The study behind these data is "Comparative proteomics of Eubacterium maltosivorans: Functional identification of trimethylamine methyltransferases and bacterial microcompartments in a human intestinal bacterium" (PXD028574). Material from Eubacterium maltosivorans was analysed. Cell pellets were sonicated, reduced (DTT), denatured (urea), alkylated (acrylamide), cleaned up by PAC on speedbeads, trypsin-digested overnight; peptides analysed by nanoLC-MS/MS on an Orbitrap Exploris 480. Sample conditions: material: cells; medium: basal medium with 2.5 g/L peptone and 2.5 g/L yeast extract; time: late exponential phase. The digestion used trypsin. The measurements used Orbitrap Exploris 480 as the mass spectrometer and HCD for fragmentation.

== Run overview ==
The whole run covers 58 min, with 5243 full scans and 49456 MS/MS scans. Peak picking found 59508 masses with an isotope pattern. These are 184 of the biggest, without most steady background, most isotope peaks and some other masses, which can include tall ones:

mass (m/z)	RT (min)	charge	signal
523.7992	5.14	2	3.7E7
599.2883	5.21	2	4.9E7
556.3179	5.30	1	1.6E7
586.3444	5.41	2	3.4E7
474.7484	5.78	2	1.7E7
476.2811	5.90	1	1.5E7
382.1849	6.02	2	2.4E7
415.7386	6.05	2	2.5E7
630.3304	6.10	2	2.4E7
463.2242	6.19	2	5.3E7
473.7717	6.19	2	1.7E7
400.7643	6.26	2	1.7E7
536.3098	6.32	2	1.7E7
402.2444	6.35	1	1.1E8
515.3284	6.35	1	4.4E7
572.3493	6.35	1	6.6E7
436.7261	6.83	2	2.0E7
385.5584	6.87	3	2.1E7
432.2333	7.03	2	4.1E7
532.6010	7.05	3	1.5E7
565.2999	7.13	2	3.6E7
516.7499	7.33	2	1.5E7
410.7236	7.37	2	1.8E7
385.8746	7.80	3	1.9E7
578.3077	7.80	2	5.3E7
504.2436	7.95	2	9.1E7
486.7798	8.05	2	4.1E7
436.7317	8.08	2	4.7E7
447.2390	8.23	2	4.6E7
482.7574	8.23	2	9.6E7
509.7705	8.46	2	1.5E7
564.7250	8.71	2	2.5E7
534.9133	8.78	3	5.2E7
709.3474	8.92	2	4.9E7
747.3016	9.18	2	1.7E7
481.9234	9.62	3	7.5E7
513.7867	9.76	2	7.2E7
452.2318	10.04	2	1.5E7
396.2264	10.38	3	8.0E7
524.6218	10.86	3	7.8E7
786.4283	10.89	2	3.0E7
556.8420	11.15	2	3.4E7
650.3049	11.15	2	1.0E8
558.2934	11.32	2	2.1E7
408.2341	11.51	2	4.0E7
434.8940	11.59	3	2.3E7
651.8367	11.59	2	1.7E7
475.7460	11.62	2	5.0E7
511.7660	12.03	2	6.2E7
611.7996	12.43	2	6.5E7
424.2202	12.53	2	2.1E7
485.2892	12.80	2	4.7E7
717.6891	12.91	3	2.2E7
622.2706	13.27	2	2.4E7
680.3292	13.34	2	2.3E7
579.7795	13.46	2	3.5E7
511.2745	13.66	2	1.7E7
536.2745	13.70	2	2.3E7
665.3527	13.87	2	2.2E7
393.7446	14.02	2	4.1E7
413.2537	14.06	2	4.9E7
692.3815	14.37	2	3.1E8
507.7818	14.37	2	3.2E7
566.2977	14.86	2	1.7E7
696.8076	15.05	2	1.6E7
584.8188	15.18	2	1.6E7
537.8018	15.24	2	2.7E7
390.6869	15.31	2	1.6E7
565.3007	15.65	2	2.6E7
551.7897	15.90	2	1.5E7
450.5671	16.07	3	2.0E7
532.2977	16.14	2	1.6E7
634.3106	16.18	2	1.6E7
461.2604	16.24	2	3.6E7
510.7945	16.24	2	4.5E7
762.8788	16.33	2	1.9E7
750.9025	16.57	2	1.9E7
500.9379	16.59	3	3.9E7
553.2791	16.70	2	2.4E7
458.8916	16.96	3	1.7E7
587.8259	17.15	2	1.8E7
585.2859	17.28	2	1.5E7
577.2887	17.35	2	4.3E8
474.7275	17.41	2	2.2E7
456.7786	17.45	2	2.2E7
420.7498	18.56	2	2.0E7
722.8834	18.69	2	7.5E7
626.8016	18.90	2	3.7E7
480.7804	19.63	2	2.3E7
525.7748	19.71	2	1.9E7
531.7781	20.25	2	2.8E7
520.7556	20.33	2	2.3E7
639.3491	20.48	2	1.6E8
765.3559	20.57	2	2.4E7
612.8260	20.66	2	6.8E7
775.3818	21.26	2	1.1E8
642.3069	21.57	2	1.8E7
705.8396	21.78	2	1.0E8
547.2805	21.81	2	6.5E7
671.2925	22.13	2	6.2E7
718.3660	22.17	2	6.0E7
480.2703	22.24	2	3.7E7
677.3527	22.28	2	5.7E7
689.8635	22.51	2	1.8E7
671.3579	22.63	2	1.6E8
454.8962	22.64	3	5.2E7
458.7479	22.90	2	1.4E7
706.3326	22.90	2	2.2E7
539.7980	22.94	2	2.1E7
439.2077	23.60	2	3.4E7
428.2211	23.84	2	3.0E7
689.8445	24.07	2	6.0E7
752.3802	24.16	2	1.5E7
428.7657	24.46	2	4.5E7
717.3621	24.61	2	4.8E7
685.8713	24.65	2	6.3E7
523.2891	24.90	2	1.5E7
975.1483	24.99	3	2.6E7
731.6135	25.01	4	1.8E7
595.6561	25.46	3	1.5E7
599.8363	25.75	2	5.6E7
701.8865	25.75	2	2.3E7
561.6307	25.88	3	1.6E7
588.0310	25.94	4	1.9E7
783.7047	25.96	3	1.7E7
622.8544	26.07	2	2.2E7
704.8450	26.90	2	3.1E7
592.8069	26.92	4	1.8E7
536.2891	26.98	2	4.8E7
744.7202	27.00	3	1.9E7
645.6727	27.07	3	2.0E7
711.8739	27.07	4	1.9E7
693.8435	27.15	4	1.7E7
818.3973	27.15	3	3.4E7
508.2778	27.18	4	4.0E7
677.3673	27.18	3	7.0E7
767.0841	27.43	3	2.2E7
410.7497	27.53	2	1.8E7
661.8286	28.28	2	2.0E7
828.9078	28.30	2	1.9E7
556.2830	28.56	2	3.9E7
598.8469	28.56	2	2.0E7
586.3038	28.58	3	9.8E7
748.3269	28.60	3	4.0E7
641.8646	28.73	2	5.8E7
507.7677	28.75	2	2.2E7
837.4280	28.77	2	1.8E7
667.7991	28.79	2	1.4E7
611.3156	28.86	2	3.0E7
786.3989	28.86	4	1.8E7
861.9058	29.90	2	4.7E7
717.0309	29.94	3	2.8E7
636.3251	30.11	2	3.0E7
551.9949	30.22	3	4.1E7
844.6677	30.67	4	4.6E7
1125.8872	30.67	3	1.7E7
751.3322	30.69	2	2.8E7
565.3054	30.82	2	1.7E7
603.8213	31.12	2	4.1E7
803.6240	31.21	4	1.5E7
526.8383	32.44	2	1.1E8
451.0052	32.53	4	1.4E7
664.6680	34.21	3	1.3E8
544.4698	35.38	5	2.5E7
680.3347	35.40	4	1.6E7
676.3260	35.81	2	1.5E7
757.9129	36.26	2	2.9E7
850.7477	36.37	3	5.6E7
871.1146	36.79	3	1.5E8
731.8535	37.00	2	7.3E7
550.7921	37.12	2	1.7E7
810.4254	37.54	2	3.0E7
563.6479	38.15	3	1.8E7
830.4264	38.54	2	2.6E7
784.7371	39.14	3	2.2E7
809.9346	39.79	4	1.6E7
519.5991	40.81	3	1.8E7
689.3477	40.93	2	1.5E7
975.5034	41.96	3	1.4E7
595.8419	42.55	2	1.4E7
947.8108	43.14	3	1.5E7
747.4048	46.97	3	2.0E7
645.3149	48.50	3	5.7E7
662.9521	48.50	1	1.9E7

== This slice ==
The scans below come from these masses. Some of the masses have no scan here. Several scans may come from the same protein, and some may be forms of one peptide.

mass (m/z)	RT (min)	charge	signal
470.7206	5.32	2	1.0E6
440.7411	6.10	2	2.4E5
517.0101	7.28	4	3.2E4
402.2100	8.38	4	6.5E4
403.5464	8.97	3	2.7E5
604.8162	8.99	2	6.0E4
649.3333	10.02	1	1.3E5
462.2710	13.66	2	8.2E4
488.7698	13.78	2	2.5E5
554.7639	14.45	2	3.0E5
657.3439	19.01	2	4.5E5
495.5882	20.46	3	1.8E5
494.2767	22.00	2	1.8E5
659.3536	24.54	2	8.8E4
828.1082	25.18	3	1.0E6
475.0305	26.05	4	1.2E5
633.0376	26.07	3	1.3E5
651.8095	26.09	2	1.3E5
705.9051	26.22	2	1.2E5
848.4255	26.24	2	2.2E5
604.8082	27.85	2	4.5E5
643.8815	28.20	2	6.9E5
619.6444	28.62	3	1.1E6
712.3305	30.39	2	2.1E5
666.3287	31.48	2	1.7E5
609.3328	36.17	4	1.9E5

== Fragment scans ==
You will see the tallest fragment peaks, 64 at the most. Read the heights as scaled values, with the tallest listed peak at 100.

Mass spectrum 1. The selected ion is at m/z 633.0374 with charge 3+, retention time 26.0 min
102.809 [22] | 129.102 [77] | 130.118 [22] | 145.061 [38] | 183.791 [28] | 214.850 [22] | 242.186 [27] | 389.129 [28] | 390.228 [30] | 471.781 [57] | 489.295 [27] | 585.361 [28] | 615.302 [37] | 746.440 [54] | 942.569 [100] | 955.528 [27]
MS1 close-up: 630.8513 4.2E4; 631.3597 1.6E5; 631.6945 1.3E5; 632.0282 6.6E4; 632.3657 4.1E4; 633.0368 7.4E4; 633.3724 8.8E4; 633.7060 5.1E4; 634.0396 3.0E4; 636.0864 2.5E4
Top hit: SGEDLLIKVPVGTVVKDK [90%]
Protein: GTPase Obg (obg, A0A4P9C5X7)
Peak assignments:
129.102,y1-H2O
145.061,b2
242.186,internal IK
389.129,b4
390.228,y3
471.781,y9++
489.295,y4
585.361,y11++
615.302,b6
746.440,y7
942.569,y9
955.528,b9

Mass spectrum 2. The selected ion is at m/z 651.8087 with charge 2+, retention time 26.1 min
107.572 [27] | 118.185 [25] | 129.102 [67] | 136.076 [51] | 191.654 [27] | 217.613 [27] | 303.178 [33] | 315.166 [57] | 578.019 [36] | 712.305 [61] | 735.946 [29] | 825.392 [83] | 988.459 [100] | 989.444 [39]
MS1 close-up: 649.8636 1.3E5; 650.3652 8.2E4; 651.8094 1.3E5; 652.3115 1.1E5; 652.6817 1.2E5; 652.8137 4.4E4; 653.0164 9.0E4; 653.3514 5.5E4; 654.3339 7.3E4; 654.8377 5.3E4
Top hit: NSLYLYMDGAR [90%]
Protein: Low specificity L-threonine aldolase (CPZ25_003295, A0A4P9C4X5)
Peak assignments:
136.076,imm. Y
303.178,y3
315.166,b3
712.305,y6
825.392,y7
988.459,y8

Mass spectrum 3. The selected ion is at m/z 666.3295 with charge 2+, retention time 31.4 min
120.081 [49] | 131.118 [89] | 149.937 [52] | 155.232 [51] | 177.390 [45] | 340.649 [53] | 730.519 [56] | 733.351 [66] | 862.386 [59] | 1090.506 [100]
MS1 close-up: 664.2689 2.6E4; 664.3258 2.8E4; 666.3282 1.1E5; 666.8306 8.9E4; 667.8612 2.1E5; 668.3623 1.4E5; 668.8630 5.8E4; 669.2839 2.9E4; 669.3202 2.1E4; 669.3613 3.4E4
Top hit: LQDIEFEYFK [90%]
Protein: GTPase Obg (obg, A0A4P9C5X7)
Peak assignments:
120.081,imm. F
733.351,y5
862.386,y6
1090.506,y8

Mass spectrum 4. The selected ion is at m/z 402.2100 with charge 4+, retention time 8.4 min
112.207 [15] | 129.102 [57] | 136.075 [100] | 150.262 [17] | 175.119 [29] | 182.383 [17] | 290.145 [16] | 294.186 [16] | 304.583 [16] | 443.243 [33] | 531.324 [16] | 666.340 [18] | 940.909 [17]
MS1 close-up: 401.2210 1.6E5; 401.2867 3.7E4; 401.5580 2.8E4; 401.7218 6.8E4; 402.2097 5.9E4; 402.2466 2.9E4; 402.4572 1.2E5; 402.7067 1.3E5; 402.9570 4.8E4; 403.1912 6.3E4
Top hit: KKAYDDILSDYFK [90%]
Protein: Nitric oxide reductase activation-like protein (CPZ25_010615, A0A4P9C8A7)
Peak assignments:
129.102,b2++
136.075,imm. Y
294.186,y2
443.243,y7++

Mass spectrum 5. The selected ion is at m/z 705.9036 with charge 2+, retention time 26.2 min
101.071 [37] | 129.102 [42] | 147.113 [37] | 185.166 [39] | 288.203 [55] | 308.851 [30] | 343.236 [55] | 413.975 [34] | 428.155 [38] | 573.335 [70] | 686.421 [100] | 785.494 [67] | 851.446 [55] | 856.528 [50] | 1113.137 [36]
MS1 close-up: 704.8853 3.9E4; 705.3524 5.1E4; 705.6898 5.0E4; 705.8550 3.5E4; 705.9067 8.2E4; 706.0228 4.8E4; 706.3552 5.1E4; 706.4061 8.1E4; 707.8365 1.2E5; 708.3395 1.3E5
Top hit: VLNNNAVLAVDLR [90%]
Protein: PRD domain-containing protein (CPZ25_020430, A0A4P9CFL4)
Peak assignments:
185.166,a2
288.203,y2
573.335,y5
686.421,y6
785.494,y7
856.528,y8

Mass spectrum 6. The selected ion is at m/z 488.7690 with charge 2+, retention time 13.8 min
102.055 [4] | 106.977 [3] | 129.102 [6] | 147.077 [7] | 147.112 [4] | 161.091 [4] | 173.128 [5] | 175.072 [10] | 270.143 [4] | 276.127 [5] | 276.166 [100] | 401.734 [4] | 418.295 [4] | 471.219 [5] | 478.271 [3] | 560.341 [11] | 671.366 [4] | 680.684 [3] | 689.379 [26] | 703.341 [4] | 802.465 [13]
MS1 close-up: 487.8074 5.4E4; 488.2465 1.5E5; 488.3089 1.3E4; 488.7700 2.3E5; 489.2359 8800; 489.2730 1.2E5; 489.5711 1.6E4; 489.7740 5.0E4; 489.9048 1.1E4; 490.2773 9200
Top hit: SSIENLSVK [99%]
Protein: HTH-type transcriptional regulator SarZ (CPZ25_019010, A0A4P9CCG1)
Peak assignments:
102.055,imm. E
129.102,y1-H2O
147.077,a2
147.112,y1
175.072,b2
270.143,b3-H2O
401.734,y7++
560.341,y5
671.366,y6-H2O
689.379,y6
802.465,y7

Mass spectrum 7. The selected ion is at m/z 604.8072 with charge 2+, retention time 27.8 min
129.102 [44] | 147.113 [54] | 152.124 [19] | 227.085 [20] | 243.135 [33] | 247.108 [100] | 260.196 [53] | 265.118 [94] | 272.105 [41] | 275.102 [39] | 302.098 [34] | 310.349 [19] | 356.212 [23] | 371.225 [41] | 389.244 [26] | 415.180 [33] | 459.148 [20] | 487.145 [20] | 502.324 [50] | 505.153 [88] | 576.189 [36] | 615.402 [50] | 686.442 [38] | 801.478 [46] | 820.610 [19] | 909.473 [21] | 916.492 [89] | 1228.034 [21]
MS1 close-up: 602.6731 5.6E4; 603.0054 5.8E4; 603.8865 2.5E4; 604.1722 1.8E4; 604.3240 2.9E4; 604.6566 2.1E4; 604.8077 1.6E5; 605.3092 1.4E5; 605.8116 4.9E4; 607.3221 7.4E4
Top hit: EYDDALLELK [99%]
Protein: Ferredoxin (CPZ25_005375, A0A4P9C7S4)
Peak assignments:
129.102,y1-H2O
147.113,y1
243.135,internal LE
260.196,y2
265.118,a2
275.102,b2-H2O
302.098,internal DDA
371.225,y3-H2O
389.244,y3
415.180,internal DDAL
502.324,y4
505.153,b4-H2O
576.189,b5-H2O
615.402,y5
686.442,y6
801.478,y7
916.492,y8

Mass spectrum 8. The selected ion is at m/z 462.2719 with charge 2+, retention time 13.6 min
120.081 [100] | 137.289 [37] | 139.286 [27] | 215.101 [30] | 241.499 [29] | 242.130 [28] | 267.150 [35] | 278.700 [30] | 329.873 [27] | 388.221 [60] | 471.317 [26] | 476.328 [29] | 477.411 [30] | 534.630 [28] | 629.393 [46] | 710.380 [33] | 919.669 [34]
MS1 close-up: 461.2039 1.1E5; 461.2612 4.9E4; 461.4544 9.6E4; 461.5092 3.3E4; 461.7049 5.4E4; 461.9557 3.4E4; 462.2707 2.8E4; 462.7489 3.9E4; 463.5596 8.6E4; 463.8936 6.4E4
Top hit: FFLKPGSK [90%]
Protein: SufD family Fe-S cluster assembly protein (CPZ25_015610, A0A4V1GML2)
Peak assignments:
120.081,imm. F
267.150,a2
388.221,y4
629.393,y6

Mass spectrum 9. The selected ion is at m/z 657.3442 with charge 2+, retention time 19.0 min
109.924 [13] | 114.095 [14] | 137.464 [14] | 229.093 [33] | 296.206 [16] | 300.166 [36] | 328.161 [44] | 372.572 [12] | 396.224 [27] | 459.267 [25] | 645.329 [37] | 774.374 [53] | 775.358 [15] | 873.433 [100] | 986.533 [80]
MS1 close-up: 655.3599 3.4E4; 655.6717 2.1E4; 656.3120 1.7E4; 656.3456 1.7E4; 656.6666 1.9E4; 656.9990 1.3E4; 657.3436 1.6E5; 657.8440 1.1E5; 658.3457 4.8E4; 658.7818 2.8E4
Top hit: GGNVIVEADNGLR [99%]
Protein: GTPase Obg (obg, A0A4P9C5X7)
Peak assignments:
229.093,b3
300.166,a4
328.161,b4
459.267,y4
645.329,y6
774.374,y7
873.433,y8
986.533,y9

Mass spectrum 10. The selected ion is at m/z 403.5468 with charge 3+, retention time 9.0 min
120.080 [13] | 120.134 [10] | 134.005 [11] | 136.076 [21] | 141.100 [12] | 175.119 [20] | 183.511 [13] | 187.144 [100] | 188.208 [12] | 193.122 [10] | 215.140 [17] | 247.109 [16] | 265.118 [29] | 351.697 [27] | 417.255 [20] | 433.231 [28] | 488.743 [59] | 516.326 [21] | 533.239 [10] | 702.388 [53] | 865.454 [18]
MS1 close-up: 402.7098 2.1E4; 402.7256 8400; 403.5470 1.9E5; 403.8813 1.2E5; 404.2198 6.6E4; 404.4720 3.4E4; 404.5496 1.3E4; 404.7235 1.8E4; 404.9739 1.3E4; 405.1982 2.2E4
Top hit: TLEYGEVNKR [99%]
Protein: Phage major capsid protein (CPZ25_007030, A0A4P9C6I5)
Peak assignments:
136.076,imm. Y
175.119,y1
187.144,a2
215.140,b2
351.697,y6++
417.255,y3
433.231,y7++
488.743,y8-H2O++
516.326,y4
702.388,y6
865.454,y7

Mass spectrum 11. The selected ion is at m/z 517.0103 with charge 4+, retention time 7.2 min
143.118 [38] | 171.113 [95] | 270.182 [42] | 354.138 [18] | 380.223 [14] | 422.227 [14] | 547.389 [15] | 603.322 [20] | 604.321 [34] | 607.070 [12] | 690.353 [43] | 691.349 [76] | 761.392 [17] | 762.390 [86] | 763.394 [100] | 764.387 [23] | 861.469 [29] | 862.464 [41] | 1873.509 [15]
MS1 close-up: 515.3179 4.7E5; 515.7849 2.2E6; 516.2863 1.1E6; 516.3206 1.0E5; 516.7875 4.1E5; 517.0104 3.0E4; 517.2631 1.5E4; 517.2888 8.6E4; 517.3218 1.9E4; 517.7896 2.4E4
Top hit: none found

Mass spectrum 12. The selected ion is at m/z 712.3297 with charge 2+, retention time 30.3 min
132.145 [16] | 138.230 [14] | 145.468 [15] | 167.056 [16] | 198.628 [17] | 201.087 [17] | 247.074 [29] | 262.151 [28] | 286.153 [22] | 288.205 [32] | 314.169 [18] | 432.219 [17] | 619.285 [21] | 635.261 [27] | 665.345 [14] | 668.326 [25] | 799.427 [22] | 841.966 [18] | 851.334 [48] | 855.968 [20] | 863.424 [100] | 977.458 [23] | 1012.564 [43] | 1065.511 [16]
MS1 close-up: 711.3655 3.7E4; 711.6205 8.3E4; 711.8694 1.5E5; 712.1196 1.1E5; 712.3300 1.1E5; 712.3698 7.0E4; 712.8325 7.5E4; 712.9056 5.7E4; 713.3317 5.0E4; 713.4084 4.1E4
Top hit: MDLSNPFSEDIR [90%]
Protein: PRD domain-containing protein (CPZ25_020430, A0A4P9CFL4)
Peak assignments:
247.074,b2
288.205,y2
432.219,y7++
863.424,y7
977.458,y8

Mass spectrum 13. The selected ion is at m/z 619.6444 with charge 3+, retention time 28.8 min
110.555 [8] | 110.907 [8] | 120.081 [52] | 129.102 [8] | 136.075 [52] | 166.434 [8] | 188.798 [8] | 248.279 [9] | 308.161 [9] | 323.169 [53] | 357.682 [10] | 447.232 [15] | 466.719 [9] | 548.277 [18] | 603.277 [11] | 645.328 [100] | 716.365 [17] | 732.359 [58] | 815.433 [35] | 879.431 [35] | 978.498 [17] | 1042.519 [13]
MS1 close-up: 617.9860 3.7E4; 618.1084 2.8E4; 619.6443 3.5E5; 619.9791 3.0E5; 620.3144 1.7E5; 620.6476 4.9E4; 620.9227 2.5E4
Top hit: MKDIDLVYFSPTGNTR [99%]
Protein: Ferredoxin (CPZ25_005375, A0A4P9C7S4)
Peak assignments:
120.081,imm. F
136.075,imm. Y
323.169,y6++
357.682,y7-H2O++
447.232,y4
548.277,y5
603.277,b5
645.328,y6
716.365,b6
732.359,y7
815.433,b7
879.431,y8
978.498,b8

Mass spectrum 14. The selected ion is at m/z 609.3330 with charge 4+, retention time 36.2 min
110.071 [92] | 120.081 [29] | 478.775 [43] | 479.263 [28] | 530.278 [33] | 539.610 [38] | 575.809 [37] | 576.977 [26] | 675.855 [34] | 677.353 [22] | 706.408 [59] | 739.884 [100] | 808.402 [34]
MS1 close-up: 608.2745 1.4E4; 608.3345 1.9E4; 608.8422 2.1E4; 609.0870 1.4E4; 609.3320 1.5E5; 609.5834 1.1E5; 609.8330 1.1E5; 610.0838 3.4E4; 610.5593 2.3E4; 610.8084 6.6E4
Top hit: LRTLGLTEHEAEQHIIEGFLK [90%]
Protein: SufD family Fe-S cluster assembly protein (CPZ25_015610, A0A4V1GML2)
Peak assignments:
110.071,imm. H
120.081,imm. F
478.775,y8++
575.809,b10++
576.977,b15+++
675.855,b12++
706.408,y6
739.884,b13++
808.402,b14++

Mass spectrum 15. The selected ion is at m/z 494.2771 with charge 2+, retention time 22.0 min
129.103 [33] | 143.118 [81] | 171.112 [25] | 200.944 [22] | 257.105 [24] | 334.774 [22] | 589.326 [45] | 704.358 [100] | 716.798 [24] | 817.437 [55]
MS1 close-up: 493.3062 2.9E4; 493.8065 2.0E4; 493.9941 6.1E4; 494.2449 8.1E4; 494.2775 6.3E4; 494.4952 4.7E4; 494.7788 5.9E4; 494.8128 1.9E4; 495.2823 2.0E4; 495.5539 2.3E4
Top hit: GIIDLETAR [90%]
Protein: Holliday junction branch migration complex subunit RuvB (ruvB, A0A4P9CE18)
Peak assignments:
143.118,a2
171.112,b2
589.326,y5
704.358,y6
817.437,y7

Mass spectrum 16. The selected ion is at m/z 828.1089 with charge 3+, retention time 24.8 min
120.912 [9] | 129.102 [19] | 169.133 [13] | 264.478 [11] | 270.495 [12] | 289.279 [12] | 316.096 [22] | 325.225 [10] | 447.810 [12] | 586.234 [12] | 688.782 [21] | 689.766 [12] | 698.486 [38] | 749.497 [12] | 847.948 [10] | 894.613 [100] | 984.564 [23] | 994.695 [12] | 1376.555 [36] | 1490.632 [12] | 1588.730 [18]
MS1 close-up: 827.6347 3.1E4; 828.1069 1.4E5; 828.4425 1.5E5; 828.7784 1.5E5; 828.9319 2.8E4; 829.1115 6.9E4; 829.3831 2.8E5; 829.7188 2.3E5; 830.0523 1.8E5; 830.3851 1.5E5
Top hit: none found

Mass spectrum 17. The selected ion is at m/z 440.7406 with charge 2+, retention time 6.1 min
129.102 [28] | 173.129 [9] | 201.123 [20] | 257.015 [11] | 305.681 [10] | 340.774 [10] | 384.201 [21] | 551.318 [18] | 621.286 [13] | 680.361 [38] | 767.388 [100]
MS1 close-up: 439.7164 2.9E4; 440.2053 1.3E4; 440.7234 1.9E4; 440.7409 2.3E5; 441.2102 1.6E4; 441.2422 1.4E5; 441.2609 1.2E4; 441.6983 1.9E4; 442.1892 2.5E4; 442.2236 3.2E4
Top hit: LSEEKFK [80%]
Protein: PRD domain-containing protein (CPZ25_020430, A0A4P9CFL4), if the peptide is right
Peak assignments:
129.102,y1-H2O
173.129,a2
201.123,b2
384.201,y6++
551.318,y4
680.361,y5
767.388,y6

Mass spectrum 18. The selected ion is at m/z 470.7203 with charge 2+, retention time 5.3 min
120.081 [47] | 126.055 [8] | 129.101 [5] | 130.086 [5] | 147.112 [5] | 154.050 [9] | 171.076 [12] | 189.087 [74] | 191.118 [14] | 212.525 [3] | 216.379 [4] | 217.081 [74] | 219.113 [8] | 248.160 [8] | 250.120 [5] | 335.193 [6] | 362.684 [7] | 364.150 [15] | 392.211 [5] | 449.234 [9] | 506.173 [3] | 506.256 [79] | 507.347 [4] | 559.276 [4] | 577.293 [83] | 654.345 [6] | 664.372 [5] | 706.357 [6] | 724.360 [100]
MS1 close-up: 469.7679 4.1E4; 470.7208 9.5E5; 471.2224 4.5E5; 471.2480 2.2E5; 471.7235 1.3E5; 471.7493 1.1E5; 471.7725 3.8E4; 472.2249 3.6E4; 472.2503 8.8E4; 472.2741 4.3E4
Top hit: SEFAGGGSTK [99%]
Protein: RpiB/LacA/LacB family sugar-phosphate isomerase (CPZ25_014535, A0A4P9CAJ9)
Peak assignments:
120.081,imm. F
129.101,y1-H2O
130.086,y1-NH3
147.112,y1
189.087,a2
191.118,internal FA-CO
217.081,b2
219.113,internal FA
248.160,y2
335.193,y3
362.684,y8++
364.150,b3
392.211,y4
449.234,y5
506.256,y6
559.276,y7-H2O
577.293,y7
706.357,y8-H2O
724.360,y8

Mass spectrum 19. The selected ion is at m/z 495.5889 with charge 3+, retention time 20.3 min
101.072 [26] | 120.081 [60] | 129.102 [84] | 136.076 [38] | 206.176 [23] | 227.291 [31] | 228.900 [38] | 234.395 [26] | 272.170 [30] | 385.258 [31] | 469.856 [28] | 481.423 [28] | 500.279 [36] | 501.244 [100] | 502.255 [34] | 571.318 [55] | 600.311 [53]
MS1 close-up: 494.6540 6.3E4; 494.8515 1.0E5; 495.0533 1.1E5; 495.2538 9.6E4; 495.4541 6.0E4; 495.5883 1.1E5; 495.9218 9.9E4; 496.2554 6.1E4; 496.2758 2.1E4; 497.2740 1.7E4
Top hit: HSYLVQDAADIPR [99%]
Protein: Acetolactate synthase (ilvB, A0A4P9CD69)
Peak assignments:
101.072,imm. Q
136.076,imm. Y
272.170,y2
385.258,y3
500.279,y4
501.244,b4
571.318,y5
600.311,b5

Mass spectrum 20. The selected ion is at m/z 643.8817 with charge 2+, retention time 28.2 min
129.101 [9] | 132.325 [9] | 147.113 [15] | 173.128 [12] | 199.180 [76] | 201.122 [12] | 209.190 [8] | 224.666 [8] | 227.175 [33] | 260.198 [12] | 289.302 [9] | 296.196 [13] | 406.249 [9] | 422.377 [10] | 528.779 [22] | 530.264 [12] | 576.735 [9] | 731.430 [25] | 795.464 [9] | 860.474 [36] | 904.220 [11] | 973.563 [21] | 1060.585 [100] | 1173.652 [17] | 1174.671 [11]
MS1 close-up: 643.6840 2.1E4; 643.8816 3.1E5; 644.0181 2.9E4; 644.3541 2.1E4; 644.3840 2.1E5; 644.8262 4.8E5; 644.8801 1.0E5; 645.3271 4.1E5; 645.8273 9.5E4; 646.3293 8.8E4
Top hit: ILSLEEQTLLK [99%]
Protein: HTH-type transcriptional regulator SarZ (CPZ25_019010, A0A4P9CCG1)
Peak assignments:
129.101,y1-H2O
147.113,y1
173.128,internal LS-CO
199.180,a2
201.122,internal LS
227.175,b2
260.198,y2
296.196,b3-H2O
731.430,y6
860.474,y7
973.563,y8
1060.585,y9

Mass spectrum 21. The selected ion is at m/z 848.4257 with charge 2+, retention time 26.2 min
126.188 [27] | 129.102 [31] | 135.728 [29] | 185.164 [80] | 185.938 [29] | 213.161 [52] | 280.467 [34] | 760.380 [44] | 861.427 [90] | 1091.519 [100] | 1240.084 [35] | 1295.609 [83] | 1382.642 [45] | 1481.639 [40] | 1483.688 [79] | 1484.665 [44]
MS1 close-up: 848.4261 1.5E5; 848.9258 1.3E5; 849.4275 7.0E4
Top hit: IVTSGFTETDIDIER [90%]
Protein: Holliday junction branch migration complex subunit RuvB (ruvB, A0A4P9CE18)
Peak assignments:
185.164,a2
213.161,b2
760.380,y6
861.427,y7
1091.519,y9
1295.609,y11
1382.642,y12
1483.688,y13

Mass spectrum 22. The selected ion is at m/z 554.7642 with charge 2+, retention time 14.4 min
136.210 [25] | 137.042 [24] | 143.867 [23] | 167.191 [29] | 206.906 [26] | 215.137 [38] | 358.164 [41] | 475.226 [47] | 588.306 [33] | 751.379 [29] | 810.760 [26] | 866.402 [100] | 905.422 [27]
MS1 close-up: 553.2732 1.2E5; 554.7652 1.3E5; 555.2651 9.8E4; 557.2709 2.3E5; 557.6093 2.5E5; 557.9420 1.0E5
Top hit: LEDYIGQDR [99%]
Protein: Holliday junction branch migration complex subunit RuvB (ruvB, A0A4P9CE18)
Peak assignments:
215.137,a2
358.164,b3
475.226,y4
588.306,y5
751.379,y6
866.402,y7

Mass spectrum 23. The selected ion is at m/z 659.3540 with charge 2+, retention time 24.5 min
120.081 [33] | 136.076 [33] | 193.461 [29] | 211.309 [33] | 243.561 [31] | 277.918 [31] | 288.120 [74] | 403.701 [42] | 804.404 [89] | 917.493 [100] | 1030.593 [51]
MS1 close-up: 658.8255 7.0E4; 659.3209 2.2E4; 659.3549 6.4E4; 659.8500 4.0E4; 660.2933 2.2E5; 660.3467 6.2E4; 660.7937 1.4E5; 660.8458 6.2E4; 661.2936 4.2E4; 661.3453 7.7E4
Top hit: SAEILSVNLDEK [65%]
Protein: Holliday junction branch migration complex subunit RuvB (ruvB, A0A4P9CE18), if the peptide is right
Peak assignments:
288.120,b3
804.404,y7
917.493,y8
1030.593,y9

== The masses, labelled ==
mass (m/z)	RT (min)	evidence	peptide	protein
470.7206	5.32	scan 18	SEFAGGGSTK	RpiB/LacA/LacB family sugar-phosphate isomerase (A0A4P9CAJ9)
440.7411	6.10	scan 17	LSEEKFK (uncertain)	PRD domain-containing protein (A0A4P9CFL4), if the peptide is right
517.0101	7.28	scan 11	not assigned	-
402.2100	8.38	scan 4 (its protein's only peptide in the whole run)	KKAYDDILSDYFK	Nitric oxide reductase activation-like protein (A0A4P9C8A7) (rests on one peptide)
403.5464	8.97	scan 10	TLEYGEVNKR	Phage major capsid protein (A0A4P9C6I5)
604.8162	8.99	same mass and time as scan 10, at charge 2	TLEYGEVNKR	Phage major capsid protein (A0A4P9C6I5)
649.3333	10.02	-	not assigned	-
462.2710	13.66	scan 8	FFLKPGSK	SufD family Fe-S cluster assembly protein (A0A4V1GML2)
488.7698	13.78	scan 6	SSIENLSVK	HTH-type transcriptional regulator SarZ (A0A4P9CCG1)
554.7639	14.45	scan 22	LEDYIGQDR	ruvB
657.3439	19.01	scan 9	GGNVIVEADNGLR	obg
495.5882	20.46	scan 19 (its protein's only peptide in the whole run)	HSYLVQDAADIPR	ilvB (rests on one peptide)
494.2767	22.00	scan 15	GIIDLETAR	ruvB
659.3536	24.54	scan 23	SAEILSVNLDEK (uncertain)	ruvB, if the peptide is right
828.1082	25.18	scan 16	not assigned	-
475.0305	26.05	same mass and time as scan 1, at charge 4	SGEDLLIKVPVGTVVKDK	obg
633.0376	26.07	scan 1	SGEDLLIKVPVGTVVKDK	obg
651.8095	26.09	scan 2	NSLYLYMDGAR	Low specificity L-threonine aldolase (A0A4P9C4X5)
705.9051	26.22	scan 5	VLNNNAVLAVDLR	PRD domain-containing protein (A0A4P9CFL4)
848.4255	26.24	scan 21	IVTSGFTETDIDIER	ruvB
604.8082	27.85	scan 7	EYDDALLELK	Ferredoxin (A0A4P9C7S4)
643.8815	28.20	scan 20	ILSLEEQTLLK	HTH-type transcriptional regulator SarZ (A0A4P9CCG1)
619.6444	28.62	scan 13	MKDIDLVYFSPTGNTR	Ferredoxin (A0A4P9C7S4)
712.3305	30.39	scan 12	MDLSNPFSEDIR	PRD domain-containing protein (A0A4P9CFL4)
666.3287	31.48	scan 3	LQDIEFEYFK	obg
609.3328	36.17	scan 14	LRTLGLTEHEAEQHIIEGFLK	SufD family Fe-S cluster assembly protein (A0A4V1GML2)

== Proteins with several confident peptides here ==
- Scans 1, 3 and 9: 3 peptides of GTPase Obg (obg, A0A4P9C5X7). These scans cover residues 41-53, 81-98 and 417-426 of its 426 residues.
- Scans 5 and 12: 2 peptides of PRD domain-containing protein (CPZ25_020430, A0A4P9CFL4). These scans cover residues 7-19 and 113-124 of its 274 residues. Scan 17 may belong here too.
- Scans 6 and 20: 2 peptides of HTH-type transcriptional regulator SarZ (CPZ25_019010, A0A4P9CCG1). These scans cover residues 20-39 of its 156 residues.
- Scans 7 and 13: 2 peptides of Ferredoxin (CPZ25_005375, A0A4P9C7S4). These scans cover residues 27-42 and 118-127 of its 288 residues.
- Scans 8 and 14: 2 peptides of SufD family Fe-S cluster assembly protein (CPZ25_015610, A0A4V1GML2). These scans cover residues 116-123 and 286-306 of its 306 residues.
- Scans 15, 21 and 22: 3 peptides of Holliday junction branch migration complex subunit RuvB (ruvB, A0A4P9CE18). These scans cover residues 5-19, 26-34 and 238-246 of its 345 residues. Scan 23 may belong here too.